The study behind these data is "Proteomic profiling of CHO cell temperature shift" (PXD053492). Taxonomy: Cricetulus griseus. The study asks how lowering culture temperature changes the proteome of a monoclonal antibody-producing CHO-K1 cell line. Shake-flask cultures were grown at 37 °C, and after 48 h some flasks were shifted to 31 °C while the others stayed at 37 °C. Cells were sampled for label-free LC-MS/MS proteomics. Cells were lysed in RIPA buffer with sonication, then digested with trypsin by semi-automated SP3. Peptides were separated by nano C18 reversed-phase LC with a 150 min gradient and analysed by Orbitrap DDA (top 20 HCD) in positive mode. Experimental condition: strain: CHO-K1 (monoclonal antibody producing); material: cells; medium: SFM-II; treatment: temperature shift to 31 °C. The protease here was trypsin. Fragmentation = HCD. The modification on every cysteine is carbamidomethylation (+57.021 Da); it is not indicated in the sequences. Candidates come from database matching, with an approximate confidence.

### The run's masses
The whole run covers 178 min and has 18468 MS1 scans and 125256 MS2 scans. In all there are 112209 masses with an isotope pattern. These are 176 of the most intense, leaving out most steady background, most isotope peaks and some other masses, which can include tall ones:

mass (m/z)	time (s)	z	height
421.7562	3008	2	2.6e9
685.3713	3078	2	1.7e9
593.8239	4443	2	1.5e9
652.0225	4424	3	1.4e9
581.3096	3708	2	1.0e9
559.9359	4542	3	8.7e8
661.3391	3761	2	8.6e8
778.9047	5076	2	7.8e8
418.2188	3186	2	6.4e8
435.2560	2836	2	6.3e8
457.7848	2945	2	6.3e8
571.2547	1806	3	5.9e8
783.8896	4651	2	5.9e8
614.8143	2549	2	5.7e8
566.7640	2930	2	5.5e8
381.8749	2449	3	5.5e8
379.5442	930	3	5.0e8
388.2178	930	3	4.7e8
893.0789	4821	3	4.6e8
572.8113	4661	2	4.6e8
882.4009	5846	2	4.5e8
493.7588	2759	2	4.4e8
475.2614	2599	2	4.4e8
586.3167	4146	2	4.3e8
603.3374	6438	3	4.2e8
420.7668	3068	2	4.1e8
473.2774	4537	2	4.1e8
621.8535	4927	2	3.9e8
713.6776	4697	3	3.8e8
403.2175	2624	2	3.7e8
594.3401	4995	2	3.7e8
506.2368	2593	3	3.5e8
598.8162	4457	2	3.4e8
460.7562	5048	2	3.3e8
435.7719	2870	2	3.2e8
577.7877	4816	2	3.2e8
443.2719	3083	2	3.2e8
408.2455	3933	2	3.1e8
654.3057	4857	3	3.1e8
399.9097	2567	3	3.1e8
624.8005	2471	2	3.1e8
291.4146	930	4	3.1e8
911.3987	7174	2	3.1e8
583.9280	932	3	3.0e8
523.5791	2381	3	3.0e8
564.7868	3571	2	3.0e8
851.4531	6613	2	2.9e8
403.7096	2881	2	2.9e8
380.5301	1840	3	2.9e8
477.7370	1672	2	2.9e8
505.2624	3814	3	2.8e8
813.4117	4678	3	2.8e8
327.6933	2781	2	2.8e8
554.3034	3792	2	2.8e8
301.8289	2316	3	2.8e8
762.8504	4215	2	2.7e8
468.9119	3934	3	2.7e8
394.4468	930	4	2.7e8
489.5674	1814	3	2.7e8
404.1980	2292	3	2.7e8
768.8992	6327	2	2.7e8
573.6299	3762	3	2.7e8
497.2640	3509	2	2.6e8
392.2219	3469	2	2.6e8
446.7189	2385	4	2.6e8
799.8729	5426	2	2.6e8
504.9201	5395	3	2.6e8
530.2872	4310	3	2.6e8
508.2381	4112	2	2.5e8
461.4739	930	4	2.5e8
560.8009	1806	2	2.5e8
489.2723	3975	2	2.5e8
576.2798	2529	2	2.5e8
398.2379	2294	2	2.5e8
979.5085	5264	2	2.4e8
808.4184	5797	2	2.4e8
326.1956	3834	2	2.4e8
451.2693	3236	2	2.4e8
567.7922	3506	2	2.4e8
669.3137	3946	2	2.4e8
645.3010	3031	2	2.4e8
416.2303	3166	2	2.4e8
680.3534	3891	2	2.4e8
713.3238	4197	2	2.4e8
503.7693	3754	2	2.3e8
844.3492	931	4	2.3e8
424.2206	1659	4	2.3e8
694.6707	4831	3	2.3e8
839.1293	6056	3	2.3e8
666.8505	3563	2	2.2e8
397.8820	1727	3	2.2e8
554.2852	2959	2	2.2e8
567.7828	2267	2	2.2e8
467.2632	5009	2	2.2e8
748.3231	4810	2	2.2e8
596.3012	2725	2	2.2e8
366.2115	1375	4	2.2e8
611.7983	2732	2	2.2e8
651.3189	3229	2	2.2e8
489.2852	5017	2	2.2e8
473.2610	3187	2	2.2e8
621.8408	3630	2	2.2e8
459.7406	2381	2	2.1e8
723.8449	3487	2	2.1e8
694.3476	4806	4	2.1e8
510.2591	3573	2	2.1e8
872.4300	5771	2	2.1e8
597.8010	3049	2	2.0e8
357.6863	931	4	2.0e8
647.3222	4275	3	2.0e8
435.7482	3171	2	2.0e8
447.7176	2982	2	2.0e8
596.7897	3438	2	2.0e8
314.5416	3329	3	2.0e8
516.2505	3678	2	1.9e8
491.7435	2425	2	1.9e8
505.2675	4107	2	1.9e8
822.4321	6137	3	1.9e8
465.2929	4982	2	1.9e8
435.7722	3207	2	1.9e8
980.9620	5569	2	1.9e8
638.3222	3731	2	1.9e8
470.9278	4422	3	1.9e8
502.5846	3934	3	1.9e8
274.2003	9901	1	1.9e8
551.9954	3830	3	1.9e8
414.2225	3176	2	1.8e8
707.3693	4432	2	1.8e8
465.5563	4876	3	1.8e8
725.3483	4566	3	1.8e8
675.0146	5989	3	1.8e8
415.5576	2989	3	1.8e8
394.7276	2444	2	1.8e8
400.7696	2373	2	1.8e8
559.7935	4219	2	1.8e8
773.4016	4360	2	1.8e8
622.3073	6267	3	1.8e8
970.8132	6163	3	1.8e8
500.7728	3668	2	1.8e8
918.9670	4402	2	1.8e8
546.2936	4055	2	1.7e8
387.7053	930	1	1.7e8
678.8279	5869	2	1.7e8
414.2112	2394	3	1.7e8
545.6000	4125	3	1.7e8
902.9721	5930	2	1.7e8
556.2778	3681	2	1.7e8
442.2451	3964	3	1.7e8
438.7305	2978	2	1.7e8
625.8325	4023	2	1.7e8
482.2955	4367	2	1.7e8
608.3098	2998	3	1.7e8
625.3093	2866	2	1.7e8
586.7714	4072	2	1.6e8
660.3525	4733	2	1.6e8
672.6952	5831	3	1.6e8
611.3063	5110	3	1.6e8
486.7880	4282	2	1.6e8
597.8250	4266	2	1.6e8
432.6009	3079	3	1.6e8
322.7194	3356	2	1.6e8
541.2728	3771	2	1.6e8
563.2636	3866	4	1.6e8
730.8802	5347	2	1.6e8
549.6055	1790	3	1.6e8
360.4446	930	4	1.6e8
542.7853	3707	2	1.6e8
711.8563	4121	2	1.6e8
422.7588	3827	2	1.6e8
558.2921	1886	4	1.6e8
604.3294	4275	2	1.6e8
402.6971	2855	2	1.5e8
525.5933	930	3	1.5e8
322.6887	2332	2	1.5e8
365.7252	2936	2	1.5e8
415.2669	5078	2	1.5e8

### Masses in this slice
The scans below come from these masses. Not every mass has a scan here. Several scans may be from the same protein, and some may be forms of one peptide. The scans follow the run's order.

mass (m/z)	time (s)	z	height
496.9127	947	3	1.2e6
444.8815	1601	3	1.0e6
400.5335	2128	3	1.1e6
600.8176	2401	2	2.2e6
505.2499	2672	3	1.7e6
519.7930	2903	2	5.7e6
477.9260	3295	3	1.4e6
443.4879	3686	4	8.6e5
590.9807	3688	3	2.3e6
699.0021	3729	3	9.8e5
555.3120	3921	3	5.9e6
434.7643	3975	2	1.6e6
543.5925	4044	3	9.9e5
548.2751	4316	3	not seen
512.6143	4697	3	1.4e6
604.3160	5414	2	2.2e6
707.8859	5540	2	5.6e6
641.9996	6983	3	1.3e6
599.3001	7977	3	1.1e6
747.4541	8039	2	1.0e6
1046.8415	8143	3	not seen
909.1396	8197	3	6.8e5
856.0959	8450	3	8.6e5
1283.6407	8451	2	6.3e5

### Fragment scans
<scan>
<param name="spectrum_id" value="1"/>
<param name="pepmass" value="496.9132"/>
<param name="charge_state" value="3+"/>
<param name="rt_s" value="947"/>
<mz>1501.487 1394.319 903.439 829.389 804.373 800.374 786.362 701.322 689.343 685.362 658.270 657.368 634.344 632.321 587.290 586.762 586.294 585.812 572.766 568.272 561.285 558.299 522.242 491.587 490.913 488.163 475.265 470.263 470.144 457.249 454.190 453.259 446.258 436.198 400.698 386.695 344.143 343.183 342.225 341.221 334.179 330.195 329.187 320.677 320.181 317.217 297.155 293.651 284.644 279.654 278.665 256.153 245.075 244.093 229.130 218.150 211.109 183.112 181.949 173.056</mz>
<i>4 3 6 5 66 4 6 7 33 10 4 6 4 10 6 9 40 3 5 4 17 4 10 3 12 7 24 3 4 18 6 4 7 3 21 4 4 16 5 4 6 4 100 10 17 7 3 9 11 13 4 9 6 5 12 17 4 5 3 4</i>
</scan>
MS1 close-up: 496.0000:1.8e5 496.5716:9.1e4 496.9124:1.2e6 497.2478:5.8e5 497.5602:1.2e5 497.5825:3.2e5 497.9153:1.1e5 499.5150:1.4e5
Fragment annotation:
ion	m/z
y2	218.150
y3	317.217
y4	446.258
y5	561.285
y6	632.321
y7	689.343
y8	804.373
y9	903.439
b3	342.225
b4	457.249
b4^2	229.130
b5	586.294
b5^2	293.651
b6	685.362
b6^2	343.183
b7^2	400.698
b10^2	522.242
b11^2	586.762
y8-H2O	786.362
b5-H2O^2	284.644
b6-H2O^2	334.179
a5	558.299
a6	657.368
parent-H2O^3	490.913
GD internal	173.056
DGA internal	244.093
DE internal	245.075
DEV internal	344.143
Candidate sequences: {"RKGDEVDGADEVAK": "high, 99%"}
Source protein: Poly [ADP-ribose] polymerase 1 (PARP1, Q9R152)

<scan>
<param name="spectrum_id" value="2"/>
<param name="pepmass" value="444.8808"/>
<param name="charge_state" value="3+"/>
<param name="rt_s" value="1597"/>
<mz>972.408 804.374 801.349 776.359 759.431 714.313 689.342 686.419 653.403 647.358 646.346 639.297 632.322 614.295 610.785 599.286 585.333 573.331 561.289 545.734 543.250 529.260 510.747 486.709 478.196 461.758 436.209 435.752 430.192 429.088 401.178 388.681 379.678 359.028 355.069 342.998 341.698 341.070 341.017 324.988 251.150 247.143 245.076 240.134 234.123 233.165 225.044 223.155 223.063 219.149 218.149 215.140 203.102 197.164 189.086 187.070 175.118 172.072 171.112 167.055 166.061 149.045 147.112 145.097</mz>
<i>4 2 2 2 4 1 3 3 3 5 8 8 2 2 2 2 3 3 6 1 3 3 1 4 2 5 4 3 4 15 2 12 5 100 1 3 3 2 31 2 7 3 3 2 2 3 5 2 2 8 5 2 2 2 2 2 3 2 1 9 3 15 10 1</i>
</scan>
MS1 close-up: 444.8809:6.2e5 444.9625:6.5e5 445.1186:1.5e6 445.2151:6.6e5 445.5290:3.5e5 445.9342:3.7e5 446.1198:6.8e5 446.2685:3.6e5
Against scan 1, this peptide measures about 156.10 Da lighter. Recurring here: that scan's y2, y5, y6, y7 and y8. Moved by the same mass: scan 1's b5 to 430.192 (b4 here), b6 to 529.260 (b5 here).
Fragment annotation:
ion	m/z
y1	147.112
y2	218.149
y5	561.289
y6	632.322
y7	689.342
y8	804.374
b4	430.192
b5	529.260
Candidate sequences: {"KGDEVDGADEVAK": "fairly high, 90%"}
Source protein: Poly [ADP-ribose] polymerase 1 (PARP1, Q9R152)
Apparently also in the isolation window: VFLGNSDNNSHK (3+), giving b2 247.143, y5 599.286, y6 714.313, y7 801.349, y9 972.408

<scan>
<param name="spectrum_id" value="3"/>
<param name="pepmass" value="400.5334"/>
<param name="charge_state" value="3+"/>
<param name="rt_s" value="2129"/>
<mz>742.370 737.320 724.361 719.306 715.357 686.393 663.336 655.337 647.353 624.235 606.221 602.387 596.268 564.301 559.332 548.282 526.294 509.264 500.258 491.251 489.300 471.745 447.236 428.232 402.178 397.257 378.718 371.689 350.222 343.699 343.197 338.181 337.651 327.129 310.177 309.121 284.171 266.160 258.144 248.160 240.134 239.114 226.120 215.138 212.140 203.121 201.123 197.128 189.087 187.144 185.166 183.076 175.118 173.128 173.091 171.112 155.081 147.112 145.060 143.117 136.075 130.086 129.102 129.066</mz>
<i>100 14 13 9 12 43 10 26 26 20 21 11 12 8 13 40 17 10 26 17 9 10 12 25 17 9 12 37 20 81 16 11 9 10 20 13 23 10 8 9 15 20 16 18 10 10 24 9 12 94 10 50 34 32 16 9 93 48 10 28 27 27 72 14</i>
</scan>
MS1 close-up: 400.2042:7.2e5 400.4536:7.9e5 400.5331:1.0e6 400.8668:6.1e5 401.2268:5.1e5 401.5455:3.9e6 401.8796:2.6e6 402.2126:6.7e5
Fragment annotation:
ion	m/z
y1	147.112
y2	284.171
y3	397.257
y4	526.294
y5	655.337
y6	742.370
y6^2	371.689
y7^2	428.232
y8^2	471.745
y9^2	500.258
y1-H2O	129.102
y1-NH3	130.086
y2-H2O	266.160
y4-NH3	509.264
y6-H2O	724.361
y9-H2O^2	491.251
b2-H2O	183.076
b4-H2O	327.129
a2	173.091
GSI-H2O internal	240.134
GSI internal	258.144
Candidate sequences: {"EAGSISEELHK": "high, 99%"}
Source protein: Alpha-ketoglutarate-dependent dioxygenase FTO (I79_003729, G3H0R3)

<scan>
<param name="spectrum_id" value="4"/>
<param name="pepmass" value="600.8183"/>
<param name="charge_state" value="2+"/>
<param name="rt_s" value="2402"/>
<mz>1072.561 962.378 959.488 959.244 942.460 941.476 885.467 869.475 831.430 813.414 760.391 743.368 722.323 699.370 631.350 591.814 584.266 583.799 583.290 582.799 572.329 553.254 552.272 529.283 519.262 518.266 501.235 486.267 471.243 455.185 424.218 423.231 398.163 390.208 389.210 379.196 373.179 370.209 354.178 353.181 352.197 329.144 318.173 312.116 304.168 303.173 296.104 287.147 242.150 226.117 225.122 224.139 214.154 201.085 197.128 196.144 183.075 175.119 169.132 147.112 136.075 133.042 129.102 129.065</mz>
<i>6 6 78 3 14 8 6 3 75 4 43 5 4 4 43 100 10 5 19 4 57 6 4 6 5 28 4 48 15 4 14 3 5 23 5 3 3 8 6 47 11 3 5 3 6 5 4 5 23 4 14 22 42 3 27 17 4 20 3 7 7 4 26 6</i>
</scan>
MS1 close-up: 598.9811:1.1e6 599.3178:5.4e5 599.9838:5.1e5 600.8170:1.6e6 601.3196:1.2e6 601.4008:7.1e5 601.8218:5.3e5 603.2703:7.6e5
Fragment annotation:
ion	m/z
y1	175.119
y2	303.173
y3	390.208
y4	518.266
y5	631.350
y6	760.391
y7	831.430
y8	959.488
y9	1072.561
b2	242.150
b3	370.209
y3-NH3	373.179
y4-NH3	501.235
y6-NH3	743.368
y7-H2O	813.414
y8-H2O	941.476
y8-NH3	942.460
y8-H2O^2	471.243
b2-H2O	224.139
b2-NH3	225.122
b3-H2O	352.197
b3-NH3	353.181
b4-H2O	423.231
b4-NH3	424.218
b5-H2O	552.272
b5-NH3	553.254
a2	214.154
parent-H2O^2	591.814
AE-H2O internal	183.075
AE internal	201.085
QAE internal	329.144
Candidate sequences: {"QLQAELQSQR": "high, 99%"}
Source protein: Ankycorbin isoform X1 (Rai14, A0A9J7J9M1)

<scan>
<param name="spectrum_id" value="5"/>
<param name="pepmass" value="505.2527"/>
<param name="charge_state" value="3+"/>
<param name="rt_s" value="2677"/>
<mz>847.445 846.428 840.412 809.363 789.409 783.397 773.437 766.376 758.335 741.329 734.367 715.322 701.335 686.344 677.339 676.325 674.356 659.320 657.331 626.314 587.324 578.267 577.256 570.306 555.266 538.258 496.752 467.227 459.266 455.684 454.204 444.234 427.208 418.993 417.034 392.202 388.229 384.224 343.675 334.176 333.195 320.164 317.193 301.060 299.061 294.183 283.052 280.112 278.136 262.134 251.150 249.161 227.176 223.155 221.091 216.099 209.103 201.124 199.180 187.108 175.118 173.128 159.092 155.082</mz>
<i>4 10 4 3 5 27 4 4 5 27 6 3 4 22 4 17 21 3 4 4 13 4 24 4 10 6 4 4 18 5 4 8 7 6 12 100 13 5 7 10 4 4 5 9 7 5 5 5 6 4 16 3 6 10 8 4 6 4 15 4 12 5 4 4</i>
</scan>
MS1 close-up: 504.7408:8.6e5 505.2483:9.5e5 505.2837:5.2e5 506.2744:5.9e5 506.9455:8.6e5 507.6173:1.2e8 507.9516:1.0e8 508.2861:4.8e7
Fragment annotation:
ion	m/z
y1	175.118
y3	317.193
y4	388.229
y5	459.266
y6	587.324
y7	674.356
b2	209.103
b4	427.208
b5	555.266
b5^2	278.136
b7	741.329
y7-NH3	657.331
Candidate sequences: {"HAAFQADVSQAAAAR": "high, 99%"}
Source protein: Estradiol 17-beta-dehydrogenase 8 (I79_013175, G3HQR9)

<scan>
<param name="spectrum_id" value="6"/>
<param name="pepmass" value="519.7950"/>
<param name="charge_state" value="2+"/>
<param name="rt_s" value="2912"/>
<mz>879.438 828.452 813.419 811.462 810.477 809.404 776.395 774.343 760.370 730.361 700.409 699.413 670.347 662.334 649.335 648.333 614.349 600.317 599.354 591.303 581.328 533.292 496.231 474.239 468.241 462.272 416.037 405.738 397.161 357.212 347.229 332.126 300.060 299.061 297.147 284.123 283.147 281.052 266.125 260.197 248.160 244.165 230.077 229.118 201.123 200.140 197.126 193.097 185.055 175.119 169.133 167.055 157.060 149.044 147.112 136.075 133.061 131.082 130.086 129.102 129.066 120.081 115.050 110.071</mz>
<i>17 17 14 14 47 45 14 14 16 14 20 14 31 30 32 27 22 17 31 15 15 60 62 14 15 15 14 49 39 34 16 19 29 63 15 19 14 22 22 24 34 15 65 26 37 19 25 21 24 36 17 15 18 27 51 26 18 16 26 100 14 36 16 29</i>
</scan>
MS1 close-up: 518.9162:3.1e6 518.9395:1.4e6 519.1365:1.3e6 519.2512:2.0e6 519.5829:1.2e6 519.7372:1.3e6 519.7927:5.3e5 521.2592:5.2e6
Fragment annotation:
ion	m/z
y1	147.112
y2	244.165
y6	614.349
y7^2	357.212
y8	810.477
y8^2	405.738
b2	229.118
y1-H2O	129.102
y1-NH3	130.086
a2	201.123
Candidate sequences: {"VEPVEVAAPK": "high, 99%"}
Source protein: Poly [ADP-ribose] polymerase 1 (PARP1, Q9R152)
Apparently also in the isolation window: AGHMVPADQGEMALK (3+), giving b2 129.066, y2 260.197, b3 266.125, b4 397.161, y4 462.272, b5 496.231, y6 648.333, y7 776.395

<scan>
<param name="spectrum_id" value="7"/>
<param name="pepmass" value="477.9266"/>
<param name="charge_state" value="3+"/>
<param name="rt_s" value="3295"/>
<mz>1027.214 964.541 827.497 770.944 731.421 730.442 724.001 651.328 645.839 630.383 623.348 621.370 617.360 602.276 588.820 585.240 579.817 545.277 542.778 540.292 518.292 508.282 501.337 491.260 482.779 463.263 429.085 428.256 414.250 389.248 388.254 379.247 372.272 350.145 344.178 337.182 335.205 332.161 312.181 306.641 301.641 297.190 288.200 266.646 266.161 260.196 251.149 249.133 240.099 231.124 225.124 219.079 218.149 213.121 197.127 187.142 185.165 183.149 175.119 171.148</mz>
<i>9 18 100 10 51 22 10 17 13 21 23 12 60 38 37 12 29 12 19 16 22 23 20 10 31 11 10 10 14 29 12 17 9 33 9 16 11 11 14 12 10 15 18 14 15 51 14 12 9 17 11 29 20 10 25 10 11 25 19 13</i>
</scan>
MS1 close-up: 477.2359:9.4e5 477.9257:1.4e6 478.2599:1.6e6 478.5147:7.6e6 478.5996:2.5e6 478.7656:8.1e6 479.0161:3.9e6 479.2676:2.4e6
Fragment annotation:
ion	m/z
y3	388.254
y4	501.337
y5	630.383
y6	731.421
b5	602.276
b5^2	301.641
Candidate sequences: {"SKEQEVTELLQK": "fairly high, 90%"}
Source protein: Ankycorbin isoform X1 (Rai14, A0A9J7J9M1)
Apparently also in the isolation window: KHLEINPDHPIVETLR (4+), giving y1 175.119, b2 266.161, y2 288.200, b3 379.247, y3 389.248, b4 508.282, y4 518.292, y5 617.360, b5 621.370, y6 730.442, y7 827.497

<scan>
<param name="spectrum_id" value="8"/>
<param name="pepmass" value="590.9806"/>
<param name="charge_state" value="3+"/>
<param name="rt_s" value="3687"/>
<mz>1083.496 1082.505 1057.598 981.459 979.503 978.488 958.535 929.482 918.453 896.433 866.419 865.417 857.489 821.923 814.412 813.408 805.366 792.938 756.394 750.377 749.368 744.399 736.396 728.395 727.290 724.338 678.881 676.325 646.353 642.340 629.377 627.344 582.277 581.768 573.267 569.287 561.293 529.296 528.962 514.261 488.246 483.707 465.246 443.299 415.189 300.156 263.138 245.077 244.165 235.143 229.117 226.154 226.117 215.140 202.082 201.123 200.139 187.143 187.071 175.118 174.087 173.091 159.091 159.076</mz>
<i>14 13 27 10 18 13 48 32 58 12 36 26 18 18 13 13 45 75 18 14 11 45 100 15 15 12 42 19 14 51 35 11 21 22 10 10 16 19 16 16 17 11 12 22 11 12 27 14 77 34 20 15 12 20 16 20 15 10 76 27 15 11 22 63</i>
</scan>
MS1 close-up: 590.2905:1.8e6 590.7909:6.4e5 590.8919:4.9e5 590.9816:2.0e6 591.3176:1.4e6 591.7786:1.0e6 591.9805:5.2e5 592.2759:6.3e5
Fragment annotation:
ion	m/z
y1	175.118
y8	929.482
y8^2	465.246
y9^2	529.296
y11^2	642.340
y13^2	756.394
y14^2	821.923
b4	488.246
y7-H2O	814.412
y14-NH3^2	813.408
Candidate sequences: {"KMLDPEKPQLGMIDR": "fairly high, 90%"}
Source protein: Poly [ADP-ribose] polymerase 1 (PARP1, Q9R152)

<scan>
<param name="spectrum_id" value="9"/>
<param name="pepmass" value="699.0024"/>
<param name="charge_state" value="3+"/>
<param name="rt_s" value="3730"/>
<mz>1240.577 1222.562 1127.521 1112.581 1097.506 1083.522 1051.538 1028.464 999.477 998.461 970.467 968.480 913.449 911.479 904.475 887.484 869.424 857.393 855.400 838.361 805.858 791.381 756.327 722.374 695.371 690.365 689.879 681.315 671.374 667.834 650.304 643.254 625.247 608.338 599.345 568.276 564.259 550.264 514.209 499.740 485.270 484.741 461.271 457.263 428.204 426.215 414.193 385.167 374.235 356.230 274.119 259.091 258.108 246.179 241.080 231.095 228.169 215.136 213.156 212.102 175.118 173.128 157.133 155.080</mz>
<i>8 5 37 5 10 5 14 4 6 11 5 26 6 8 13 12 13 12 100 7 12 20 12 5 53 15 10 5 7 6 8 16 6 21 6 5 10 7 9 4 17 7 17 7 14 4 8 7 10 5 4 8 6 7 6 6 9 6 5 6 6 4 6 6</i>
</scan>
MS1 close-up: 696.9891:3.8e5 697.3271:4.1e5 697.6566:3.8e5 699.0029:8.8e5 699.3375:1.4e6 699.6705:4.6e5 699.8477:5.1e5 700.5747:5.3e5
Fragment annotation:
ion	m/z
y2	246.179
y4	374.235
y5	461.271
y6	608.338
y7	695.371
y8	855.400
y8^2	428.204
y9	968.480
y9^2	484.741
y10	1097.506
y15^2	805.858
b2	228.169
b3	356.230
b4	485.270
b8	869.424
b9	998.461
b9^2	499.740
b10	1127.521
b10^2	564.259
b11	1240.577
y8-NH3	838.361
b7-H2O	722.374
b8-H2O^2	426.215
PG internal	155.080
TE internal	231.095
EE-H2O internal	241.080
QE internal	258.108
EE internal	259.091
IC internal	274.119
EPGT internal	385.167
PGTEE internal	514.209
PGTEEE internal	643.254
Candidate sequences: {"VKQEPGTEEEICSFSGAVK": "high, 99%"}
Source protein: E3 ubiquitin-protein ligase TRIM33 (Trim33, A0A8C2M3S3)

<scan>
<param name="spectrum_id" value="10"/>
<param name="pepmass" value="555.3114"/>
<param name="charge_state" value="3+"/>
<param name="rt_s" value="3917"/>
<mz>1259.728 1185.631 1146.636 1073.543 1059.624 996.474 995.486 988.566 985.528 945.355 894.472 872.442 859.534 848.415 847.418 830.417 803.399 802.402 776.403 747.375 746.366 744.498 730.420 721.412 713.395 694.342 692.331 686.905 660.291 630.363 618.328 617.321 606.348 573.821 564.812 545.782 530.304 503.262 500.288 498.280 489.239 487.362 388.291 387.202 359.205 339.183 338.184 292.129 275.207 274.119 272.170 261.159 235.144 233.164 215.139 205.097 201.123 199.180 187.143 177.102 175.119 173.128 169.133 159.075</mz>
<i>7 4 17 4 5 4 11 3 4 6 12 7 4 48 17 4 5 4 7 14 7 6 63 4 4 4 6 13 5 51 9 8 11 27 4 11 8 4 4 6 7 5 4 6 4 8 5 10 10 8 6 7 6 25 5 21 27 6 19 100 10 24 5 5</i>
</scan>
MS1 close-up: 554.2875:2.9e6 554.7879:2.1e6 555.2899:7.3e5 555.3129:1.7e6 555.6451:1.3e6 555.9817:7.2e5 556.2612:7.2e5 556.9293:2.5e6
Fragment annotation:
ion	m/z
y2	275.207
y3	388.291
y4	487.362
y6	744.498
y8	988.566
y9^2	530.304
y10	1146.636
y10^2	573.821
y11	1259.728
y11^2	630.363
y12^2	686.905
y13^2	730.420
b2	205.097
b3	292.129
y10-H2O^2	564.812
y13-H2O^2	721.412
b3-H2O	274.119
b4-H2O	387.202
b5-H2O	500.288
a2	177.102
SA internal	159.075
SL-CO internal	173.128
SL internal	201.123
Candidate sequences: {"GFSLLSAEDKEVLKK": "high, 99%"}
Source protein: Poly [ADP-ribose] polymerase 1 (PARP1, Q9R152)

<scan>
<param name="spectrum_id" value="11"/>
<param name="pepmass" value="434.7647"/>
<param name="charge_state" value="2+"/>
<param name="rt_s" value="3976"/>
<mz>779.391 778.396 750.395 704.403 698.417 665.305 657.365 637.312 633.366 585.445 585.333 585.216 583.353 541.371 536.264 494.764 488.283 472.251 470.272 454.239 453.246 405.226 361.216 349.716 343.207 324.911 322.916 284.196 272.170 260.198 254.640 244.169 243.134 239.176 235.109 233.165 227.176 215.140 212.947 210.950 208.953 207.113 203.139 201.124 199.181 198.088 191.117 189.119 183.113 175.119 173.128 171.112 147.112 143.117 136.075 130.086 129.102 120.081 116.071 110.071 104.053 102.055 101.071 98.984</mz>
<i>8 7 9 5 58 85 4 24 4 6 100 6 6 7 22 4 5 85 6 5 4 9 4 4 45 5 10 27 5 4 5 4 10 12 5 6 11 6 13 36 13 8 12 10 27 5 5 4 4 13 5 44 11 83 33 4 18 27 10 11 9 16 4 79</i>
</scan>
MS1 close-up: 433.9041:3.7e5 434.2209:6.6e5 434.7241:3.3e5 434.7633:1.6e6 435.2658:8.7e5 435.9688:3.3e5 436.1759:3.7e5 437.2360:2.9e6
Fragment annotation:
ion	m/z
y1	116.071
y2	272.170
y3	343.207
y4	472.251
y5	585.333
y6	698.417
y6^2	349.716
b2	171.112
b3	284.196
y4-H2O	454.239
a2	143.117
LL-CO internal	199.181
LE-CO internal	215.140
LL internal	227.176
LE internal	243.134
LEAR internal	470.272
immonium E	102.055
Candidate sequences: {"GLLLEARP": "high, 99%"}
Source protein: Alpha-ketoglutarate-dependent dioxygenase FTO (I79_003729, G3H0R3)

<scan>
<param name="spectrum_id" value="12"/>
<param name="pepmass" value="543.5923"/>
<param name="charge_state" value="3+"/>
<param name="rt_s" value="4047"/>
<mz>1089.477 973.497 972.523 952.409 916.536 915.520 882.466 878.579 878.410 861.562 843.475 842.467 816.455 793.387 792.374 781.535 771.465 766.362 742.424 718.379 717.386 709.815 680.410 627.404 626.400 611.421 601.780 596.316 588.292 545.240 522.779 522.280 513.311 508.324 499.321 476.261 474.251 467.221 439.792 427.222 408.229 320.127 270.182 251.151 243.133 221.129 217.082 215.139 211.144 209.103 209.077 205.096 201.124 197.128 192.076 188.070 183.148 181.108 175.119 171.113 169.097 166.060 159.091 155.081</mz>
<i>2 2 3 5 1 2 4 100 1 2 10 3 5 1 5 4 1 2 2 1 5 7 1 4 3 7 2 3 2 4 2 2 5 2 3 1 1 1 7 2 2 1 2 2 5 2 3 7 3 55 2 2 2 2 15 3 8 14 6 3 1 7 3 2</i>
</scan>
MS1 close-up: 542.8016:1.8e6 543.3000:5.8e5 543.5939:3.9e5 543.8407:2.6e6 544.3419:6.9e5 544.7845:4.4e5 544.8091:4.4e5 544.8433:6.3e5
Fragment annotation:
ion	m/z
y1	175.119
y4	474.251
y6	588.292
y8	792.374
y9	952.409
y10	1089.477
y10^2	545.240
y11^2	601.780
y13^2	709.815
y14^2	766.362
b2	211.144
b4	427.222
a2	183.148
Candidate sequences: {"PITDLHCGFGGPMAR": "fairly high, 90%"}
Source protein: WD repeat-containing protein 18 (I79_009208, G3HF54)

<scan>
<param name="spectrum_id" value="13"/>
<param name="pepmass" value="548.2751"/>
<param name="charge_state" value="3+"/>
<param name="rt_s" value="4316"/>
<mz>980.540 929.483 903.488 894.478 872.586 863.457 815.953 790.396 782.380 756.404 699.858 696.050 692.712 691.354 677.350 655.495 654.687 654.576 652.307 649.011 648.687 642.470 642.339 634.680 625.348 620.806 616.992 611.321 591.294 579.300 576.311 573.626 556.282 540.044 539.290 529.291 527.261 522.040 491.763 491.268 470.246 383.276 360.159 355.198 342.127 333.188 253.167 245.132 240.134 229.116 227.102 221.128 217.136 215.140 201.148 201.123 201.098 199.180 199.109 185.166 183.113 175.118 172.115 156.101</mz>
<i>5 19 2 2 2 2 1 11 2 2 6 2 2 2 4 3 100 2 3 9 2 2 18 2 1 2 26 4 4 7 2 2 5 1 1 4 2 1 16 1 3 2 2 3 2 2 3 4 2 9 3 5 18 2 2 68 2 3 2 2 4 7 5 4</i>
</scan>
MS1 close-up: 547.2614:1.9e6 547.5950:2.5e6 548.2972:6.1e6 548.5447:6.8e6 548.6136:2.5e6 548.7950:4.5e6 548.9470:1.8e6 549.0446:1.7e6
Compared with scan 8, this peptide measures about 128.12 Da lighter. Recurring here: scan 8's y1, y8, y9^2, y11^2 and y13^2.
Fragment annotation:
ion	m/z
y1	175.118
y5	591.294
y8	929.483
y9^2	529.291
y11^2	642.339
y12^2	699.858
y13^2	756.404
b2	245.132
b3	360.159
b11^2	620.806
b12^2	677.350
y12-NH3^2	691.354
a2	217.136
DPE internal	342.127
PEK internal	355.198
PQLGM internal	527.261
Candidate sequences: {"MLDPEKPQLGMIDR": "fairly high, 90%"}
Source protein: Poly [ADP-ribose] polymerase 1 (PARP1, Q9R152)

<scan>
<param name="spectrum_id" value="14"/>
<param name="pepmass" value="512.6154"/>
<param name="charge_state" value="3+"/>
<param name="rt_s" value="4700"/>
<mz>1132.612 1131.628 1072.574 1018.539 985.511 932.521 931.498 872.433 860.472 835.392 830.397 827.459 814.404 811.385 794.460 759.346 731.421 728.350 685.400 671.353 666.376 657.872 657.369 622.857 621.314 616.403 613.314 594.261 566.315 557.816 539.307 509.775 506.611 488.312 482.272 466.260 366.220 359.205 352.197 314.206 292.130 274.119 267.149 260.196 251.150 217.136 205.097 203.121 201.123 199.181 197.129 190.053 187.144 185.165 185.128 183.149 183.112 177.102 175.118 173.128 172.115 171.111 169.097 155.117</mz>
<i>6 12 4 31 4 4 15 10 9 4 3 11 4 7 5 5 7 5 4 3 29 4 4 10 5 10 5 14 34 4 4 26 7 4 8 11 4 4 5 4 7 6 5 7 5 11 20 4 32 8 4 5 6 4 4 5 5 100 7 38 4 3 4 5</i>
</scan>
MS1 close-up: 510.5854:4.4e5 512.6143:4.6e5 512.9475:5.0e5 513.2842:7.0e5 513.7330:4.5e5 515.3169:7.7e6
Against scan 10, the neutral mass is about 128.09 Da lighter. Shared peaks include scan 10's b2 and b3. Shifted by that mass, divided by the ion's charge: that scan's y3 to 260.196 (y2 here), y6 to 616.403 (y5 here), y8 to 860.472 (y7 here), y9^2 to 466.260 (y8^2 here), y10 to 1018.539 (y9 here).
Fragment annotation:
ion	m/z
y2	260.196
y4	488.312
y5	616.403
y6	731.421
y6^2	366.220
y7	860.472
y8	931.498
y8^2	466.260
y9	1018.539
y9^2	509.775
y10	1131.628
y10^2	566.315
y11^2	622.857
y12^2	666.376
b2	205.097
b3	292.130
y12-H2O^2	657.369
y12-NH3^2	657.872
b3-H2O	274.119
a2	177.102
parent-H2O^3	506.611
SL-CO internal	173.128
SL-H2O internal	183.112
SL internal	201.123
SLL internal	314.206
Candidate sequences: {"GFSLLSAEDKEVLK": "high, 99%"}
Source protein: Poly [ADP-ribose] polymerase 1 (PARP1, Q9R152)

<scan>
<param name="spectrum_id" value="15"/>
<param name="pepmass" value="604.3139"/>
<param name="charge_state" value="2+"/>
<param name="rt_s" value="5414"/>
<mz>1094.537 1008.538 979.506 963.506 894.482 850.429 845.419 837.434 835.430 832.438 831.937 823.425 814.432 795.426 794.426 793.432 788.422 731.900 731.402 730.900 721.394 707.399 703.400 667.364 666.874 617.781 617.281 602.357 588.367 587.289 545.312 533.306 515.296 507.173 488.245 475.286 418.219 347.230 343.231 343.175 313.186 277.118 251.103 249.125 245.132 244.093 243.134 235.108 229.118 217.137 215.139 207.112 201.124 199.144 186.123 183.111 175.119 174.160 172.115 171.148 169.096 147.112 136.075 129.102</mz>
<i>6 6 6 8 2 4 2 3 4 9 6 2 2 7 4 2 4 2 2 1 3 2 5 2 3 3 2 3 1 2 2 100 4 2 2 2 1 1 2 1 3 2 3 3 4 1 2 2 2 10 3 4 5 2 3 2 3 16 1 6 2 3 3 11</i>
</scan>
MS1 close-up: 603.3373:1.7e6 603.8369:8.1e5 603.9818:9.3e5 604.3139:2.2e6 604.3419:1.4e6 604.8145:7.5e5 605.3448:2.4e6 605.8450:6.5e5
Fragment annotation:
ion	m/z
y1	147.112
y3	347.230
y4	475.286
y5	588.367
y6	703.400
y7	832.438
y8	979.506
y9	1094.537
b2	229.118
y1-H2O	129.102
y7-H2O	814.432
a2	201.124
Candidate sequences: {"IDFEDIQSLK": "fairly high, 90%"}
Source protein: C-X-C motif chemokine (H671_1g1363, A0A061INB9)

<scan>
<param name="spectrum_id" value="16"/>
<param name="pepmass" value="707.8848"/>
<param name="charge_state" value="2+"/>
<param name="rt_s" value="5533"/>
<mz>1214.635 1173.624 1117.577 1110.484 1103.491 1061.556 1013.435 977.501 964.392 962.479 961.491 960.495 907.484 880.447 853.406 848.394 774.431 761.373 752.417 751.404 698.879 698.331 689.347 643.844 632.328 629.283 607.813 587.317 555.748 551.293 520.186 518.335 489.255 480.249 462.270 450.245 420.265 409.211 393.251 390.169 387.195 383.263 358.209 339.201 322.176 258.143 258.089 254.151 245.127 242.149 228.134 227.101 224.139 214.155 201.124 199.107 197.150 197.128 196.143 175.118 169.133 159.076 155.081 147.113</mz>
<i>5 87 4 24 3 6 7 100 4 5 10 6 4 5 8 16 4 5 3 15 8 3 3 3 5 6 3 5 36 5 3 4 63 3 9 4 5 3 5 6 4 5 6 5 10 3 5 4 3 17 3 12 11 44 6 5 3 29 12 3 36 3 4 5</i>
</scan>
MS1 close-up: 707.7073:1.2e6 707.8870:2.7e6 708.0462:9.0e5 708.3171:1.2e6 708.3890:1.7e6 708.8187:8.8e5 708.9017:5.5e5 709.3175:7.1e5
Fragment annotation:
ion	m/z
y1	175.118
y4	450.245
y5	551.293
y8	880.447
y9	977.501
y9^2	489.255
y11	1173.624
y11^2	587.317
b2	242.149
b3	339.201
b7	751.404
y9-H2O^2	480.249
b2-H2O	224.139
b3-NH3	322.176
b4-H2O	420.265
a2	214.155
parent-H2O^2	698.879
PV-CO internal	169.133
PV internal	197.128
PE-CO internal	199.107
SI internal	201.124
PE internal	227.101
Candidate sequences: {"QLPVPESITGFAR": "high, 99%"}
Source protein: CDGSH iron-sulfur domain-containing protein 2 (Cisd2, A0A3L7IDG1)
Apparently also in the isolation window: SAFPCFDEPAFK (2+), giving y1 147.113, b2 159.076, y4 462.270, y7 853.406, y8 1013.435, y9 1110.484

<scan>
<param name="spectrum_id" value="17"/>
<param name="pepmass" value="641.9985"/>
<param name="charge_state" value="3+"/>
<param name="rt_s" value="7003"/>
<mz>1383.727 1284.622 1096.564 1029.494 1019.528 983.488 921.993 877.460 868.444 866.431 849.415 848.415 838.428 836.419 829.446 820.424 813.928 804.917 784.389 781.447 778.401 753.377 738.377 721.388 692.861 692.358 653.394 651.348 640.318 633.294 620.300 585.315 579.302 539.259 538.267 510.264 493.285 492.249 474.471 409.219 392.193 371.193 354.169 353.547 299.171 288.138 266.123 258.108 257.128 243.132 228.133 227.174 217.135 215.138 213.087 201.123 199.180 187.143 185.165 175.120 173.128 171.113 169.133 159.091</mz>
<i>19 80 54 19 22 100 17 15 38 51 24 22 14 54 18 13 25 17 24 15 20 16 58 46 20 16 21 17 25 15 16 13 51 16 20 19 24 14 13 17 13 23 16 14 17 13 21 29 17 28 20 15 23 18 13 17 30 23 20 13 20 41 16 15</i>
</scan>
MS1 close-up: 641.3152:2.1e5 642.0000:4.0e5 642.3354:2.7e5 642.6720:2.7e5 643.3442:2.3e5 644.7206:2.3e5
Fragment annotation:
ion	m/z
y4	493.285
y6	721.388
y7	836.419
y8	983.488
y8^2	492.249
y9	1096.564
y11	1284.622
y12	1383.727
y12^2	692.358
y15^2	877.460
b2	171.113
b3	299.171
y14-NH3^2	804.917
y15-H2O^2	868.444
VGM internal	288.138
QEL internal	371.193
y12^2+i	692.861
Candidate sequences: {"AVQELVGMIFDVESMKK": "high, 99%"}
Source protein: Poly [ADP-ribose] polymerase 1 (PARP1, Q9R152)

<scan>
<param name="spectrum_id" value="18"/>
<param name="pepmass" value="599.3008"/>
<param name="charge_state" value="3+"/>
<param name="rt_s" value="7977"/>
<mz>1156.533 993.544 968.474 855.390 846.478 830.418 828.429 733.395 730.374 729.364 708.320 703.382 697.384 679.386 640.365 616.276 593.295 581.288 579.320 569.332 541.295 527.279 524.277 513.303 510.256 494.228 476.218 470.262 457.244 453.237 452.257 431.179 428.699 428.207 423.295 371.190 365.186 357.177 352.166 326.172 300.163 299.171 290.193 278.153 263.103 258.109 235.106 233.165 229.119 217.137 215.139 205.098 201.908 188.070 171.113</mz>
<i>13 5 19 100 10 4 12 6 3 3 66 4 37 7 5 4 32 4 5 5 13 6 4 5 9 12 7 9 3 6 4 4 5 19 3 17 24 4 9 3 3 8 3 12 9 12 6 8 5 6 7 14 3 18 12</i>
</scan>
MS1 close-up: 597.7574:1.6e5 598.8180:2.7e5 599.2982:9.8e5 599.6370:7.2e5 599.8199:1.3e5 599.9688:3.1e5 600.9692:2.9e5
Relative to scan 17, the neutral mass is about 128.09 Da lighter. Recurring here: that scan's b2 and b3. Shifted by that mass: that scan's y4 to 365.186 (y3 here), y6 to 593.295 (y5 here), y7 to 708.320 (y6 here), y8 to 855.390 (y7 here), y9 to 968.474 (y8 here).
Fragment annotation:
ion	m/z
y2	278.153
y3	365.186
y4	494.228
y5	593.295
y6	708.320
y7	855.390
y8	968.474
y10	1156.533
b2	171.113
b3	299.171
b4	428.207
b5	541.295
b6	640.365
b7	697.384
b8	828.429
y4-H2O	476.218
b5-NH3	524.277
a5	513.303
VE internal	229.119
FD-CO internal	235.106
QE internal	258.109
FD internal	263.103
VQE internal	357.177
QEL internal	371.190
DVES internal	431.179
VQEL internal	470.262
Candidate sequences: {"AVQELVGMIFDVESMK": "high, 99%"}
Source protein: Poly [ADP-ribose] polymerase 1 (PARP1, Q9R152)

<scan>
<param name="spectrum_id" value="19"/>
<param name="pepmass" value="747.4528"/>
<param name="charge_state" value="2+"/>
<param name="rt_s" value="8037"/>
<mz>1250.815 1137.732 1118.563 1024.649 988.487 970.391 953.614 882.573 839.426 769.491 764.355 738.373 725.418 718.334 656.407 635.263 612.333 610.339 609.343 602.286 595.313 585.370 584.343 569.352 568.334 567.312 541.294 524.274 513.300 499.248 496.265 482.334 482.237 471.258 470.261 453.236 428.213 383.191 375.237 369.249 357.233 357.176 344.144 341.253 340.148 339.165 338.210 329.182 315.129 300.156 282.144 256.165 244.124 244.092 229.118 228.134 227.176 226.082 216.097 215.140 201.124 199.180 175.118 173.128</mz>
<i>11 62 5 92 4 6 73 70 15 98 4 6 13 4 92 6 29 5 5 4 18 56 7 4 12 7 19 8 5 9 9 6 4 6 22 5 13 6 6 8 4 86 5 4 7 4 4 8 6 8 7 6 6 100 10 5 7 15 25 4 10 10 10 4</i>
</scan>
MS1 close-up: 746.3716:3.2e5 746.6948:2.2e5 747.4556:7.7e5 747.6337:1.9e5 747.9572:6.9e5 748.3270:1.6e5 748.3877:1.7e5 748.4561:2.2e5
Fragment annotation:
ion	m/z
y1	175.118
y3	375.237
y5	585.370
y6	656.407
y7	769.491
y8	882.573
y9	953.614
y10	1024.649
y11	1137.732
y12	1250.815
b2	244.092
b3	357.176
b4	470.261
b5	541.294
b6	612.333
b7	725.418
b2-H2O	226.082
b3-H2O	339.165
b3-NH3	340.148
b4-NH3	453.236
b5-NH3	524.274
b6-NH3	595.313
a2	216.097
a3	329.182
a5	513.300
a6	584.343
TV-CO internal	173.128
IL-CO internal	199.180
TV internal	201.124
LT internal	215.140
IL internal	227.176
LAA internal	256.165
ILAA internal	369.249
Candidate sequences: {"NEILAAILAPLTVR": "high, 99%"}
Source protein: Alpha-ketoglutarate-dependent dioxygenase FTO (I79_003729, G3H0R3)

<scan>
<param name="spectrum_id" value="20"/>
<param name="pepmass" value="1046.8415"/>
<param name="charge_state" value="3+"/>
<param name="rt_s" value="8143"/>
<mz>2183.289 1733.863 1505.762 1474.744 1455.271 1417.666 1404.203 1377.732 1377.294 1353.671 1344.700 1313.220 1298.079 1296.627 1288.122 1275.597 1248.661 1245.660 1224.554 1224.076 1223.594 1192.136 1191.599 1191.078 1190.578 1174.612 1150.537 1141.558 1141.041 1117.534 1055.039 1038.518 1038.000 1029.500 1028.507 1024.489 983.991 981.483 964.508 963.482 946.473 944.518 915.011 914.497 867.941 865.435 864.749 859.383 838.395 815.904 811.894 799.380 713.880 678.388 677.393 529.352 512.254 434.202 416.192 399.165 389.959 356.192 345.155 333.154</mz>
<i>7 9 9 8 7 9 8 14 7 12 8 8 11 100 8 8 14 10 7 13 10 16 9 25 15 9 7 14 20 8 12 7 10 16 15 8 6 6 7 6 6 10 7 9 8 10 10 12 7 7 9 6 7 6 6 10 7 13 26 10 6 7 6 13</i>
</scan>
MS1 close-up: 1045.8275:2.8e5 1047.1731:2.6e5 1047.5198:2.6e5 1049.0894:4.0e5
Fragment annotation:
ion	m/z
y9	1117.534
y12	1505.762
y14	1733.863
y16^2	981.483
y17^2	1055.039
y19^2	1141.041
y20^2	1190.578
y22^2	1296.627
b3	333.154
b4	434.202
y22-NH3^2	1288.122
b4-H2O	416.192
y20^2+i	1191.078
Candidate sequences: {"ANFTLPDVGDFLDEVQFIELQREEADK": "fairly high, 90%"}
Source protein: Heterogeneous nuclear ribonucleoprotein U-like 1 (A0A8C2MB47)

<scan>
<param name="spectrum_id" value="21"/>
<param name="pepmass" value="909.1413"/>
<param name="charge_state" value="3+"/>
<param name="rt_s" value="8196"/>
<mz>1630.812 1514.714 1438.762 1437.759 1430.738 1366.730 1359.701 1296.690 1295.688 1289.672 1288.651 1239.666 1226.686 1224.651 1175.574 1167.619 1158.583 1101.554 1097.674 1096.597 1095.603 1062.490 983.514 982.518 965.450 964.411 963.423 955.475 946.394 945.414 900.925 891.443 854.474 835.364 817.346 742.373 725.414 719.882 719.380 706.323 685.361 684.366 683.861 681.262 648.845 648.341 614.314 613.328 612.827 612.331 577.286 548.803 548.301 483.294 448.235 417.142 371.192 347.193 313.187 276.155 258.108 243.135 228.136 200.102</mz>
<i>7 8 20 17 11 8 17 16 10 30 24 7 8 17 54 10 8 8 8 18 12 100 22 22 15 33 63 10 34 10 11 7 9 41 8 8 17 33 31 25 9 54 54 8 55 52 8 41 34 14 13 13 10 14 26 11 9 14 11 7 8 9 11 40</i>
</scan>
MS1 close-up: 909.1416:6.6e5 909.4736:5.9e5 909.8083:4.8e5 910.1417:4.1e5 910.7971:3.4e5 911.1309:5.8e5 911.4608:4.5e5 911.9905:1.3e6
Fragment annotation:
ion	m/z
y2	276.155
y3	347.193
y4	448.235
y5	577.286
y6	706.323
y7	835.364
y8	963.423
y9	1062.490
y10	1175.574
y11	1288.651
y12	1359.701
y13	1430.738
y15	1630.812
b2	200.102
b3	313.187
b5	483.294
b6	612.331
b7	725.414
b9	982.518
b10	1095.603
b11	1224.651
b12	1295.688
b13	1366.730
b14	1437.759
y7-H2O	817.346
y8-H2O	945.414
y8-NH3	946.394
y14-H2O^2	742.373
VQ internal	228.136
LE internal	243.135
QE internal	258.108
ELQ internal	371.192
b9+i	983.514
b12+i	1296.690
b14+i	1438.762
Candidate sequences: {"AQLGLELQELEAAALLVQEEETAEK": "high, 99%"}
Source protein: Protein SHQ1 homolog (Shq1, G3GS48)

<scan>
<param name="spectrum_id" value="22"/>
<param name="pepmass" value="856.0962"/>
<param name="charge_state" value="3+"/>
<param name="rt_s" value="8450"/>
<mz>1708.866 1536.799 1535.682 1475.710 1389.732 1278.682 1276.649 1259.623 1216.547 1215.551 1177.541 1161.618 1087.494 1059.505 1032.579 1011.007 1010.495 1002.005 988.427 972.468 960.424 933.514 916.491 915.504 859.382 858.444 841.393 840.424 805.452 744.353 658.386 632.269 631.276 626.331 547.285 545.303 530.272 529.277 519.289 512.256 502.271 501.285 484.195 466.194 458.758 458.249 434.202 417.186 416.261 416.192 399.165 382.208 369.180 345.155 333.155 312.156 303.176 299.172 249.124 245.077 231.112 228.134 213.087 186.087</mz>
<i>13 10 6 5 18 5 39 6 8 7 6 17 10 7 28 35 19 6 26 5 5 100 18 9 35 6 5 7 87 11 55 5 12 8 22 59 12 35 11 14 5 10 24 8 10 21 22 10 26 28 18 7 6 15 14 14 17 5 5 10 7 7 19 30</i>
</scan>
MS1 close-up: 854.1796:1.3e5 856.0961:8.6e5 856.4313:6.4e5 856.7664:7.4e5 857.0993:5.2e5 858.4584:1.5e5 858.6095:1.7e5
Against scan 20, this peptide measures about 572.24 Da lighter. The peaks in common include scan 20's b3 and b4. Shifted by that mass, divided by the ion's charge: that scan's y9 to 545.303 (y4 here), y12 to 933.514 (y7 here), y14 to 1161.618 (y9 here), y22^2 to 1010.495 (y17^2 here).
Fragment annotation:
ion	m/z
y2	303.176
y3	416.261
y4	545.303
y5	658.386
y6	805.452
y7	933.514
y8	1032.579
y9	1161.618
y10	1276.649
y11	1389.732
y12	1536.799
y17^2	1010.495
b2	186.087
b3	333.155
b4	434.202
b5	547.285
b11	1177.541
y7-H2O	915.504
y7-NH3	916.491
y10-NH3	1259.623
b4-H2O	416.192
b5-H2O	529.277
b6-H2O	626.331
b8-H2O	840.424
a5	519.289
PD internal	213.087
VQ internal	228.134
FT-H2O internal	231.112
DE internal	245.077
FT internal	249.124
PDV internal	312.156
Candidate sequences: {"ANFTLPDVGDFLDEVQFIELQR": "high, 99%"}
Source protein: Heterogeneous nuclear ribonucleoprotein U-like 1 (A0A8C2MB47)

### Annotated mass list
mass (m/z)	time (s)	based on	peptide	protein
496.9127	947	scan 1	RKGDEVDGADEVAK	PARP1
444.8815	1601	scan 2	KGDEVDGADEVAK	PARP1
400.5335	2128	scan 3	EAGSISEELHK	Alpha-ketoglutarate-dependent dioxygenase FTO (G3H0R3)
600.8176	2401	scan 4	QLQAELQSQR	Rai14
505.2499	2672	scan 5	HAAFQADVSQAAAAR	Estradiol 17-beta-dehydrogenase 8 (G3HQR9)
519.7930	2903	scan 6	VEPVEVAAPK	PARP1
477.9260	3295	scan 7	SKEQEVTELLQK	Rai14
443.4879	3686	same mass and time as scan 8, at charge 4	KMLDPEKPQLGMIDR	PARP1
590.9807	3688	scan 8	KMLDPEKPQLGMIDR	PARP1
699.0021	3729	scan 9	VKQEPGTEEEICSFSGAVK	Trim33
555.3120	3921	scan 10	GFSLLSAEDKEVLKK	PARP1
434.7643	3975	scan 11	GLLLEARP	Alpha-ketoglutarate-dependent dioxygenase FTO (G3H0R3)
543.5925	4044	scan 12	PITDLHCGFGGPMAR	WD repeat-containing protein 18 (G3HF54)
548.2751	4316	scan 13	MLDPEKPQLGMIDR	PARP1
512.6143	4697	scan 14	GFSLLSAEDKEVLK	PARP1
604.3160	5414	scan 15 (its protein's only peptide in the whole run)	IDFEDIQSLK	C-X-C motif chemokine (A0A061INB9) (rests on one peptide)
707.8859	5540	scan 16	QLPVPESITGFAR	Cisd2
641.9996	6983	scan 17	AVQELVGMIFDVESMKK	PARP1
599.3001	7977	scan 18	AVQELVGMIFDVESMK	PARP1
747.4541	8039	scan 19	NEILAAILAPLTVR	Alpha-ketoglutarate-dependent dioxygenase FTO (G3H0R3)
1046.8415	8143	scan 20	ANFTLPDVGDFLDEVQFIELQREEADK	Heterogeneous nuclear ribonucleoprotein U-like 1 (A0A8C2MB47)
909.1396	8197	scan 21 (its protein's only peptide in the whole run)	AQLGLELQELEAAALLVQEEETAEK	Shq1 (rests on one peptide)
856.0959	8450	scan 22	ANFTLPDVGDFLDEVQFIELQR	Heterogeneous nuclear ribonucleoprotein U-like 1 (A0A8C2MB47)
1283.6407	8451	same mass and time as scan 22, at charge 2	ANFTLPDVGDFLDEVQFIELQR	Heterogeneous nuclear ribonucleoprotein U-like 1 (A0A8C2MB47)

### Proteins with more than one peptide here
- Scans 1, 2, 6, 8, 10, 13, 14, 17 and 18: 9 peptides of Poly [ADP-ribose] polymerase 1 (PARP1, Q9R152). These scans cover residues 142-156, 183-197, 208-221, 487-496 and 667-683 of its 1013 residues.
- Scans 3, 11 and 19: 3 peptides of Alpha-ketoglutarate-dependent dioxygenase FTO (I79_003729, G3H0R3). These scans cover residues 53-63, 429-442 and 495-502 of its 502 residues.
- Scans 4 and 7: 2 peptides of Ankycorbin isoform X1 (Rai14, A0A9J7J9M1). These scans cover residues 453-462 and 842-853 of its 978 residues.
- Scans 20 and 22: 2 peptides of Heterogeneous nuclear ribonucleoprotein U-like 1 (A0A8C2MB47). These scans cover residues 588-614 of its 885 residues.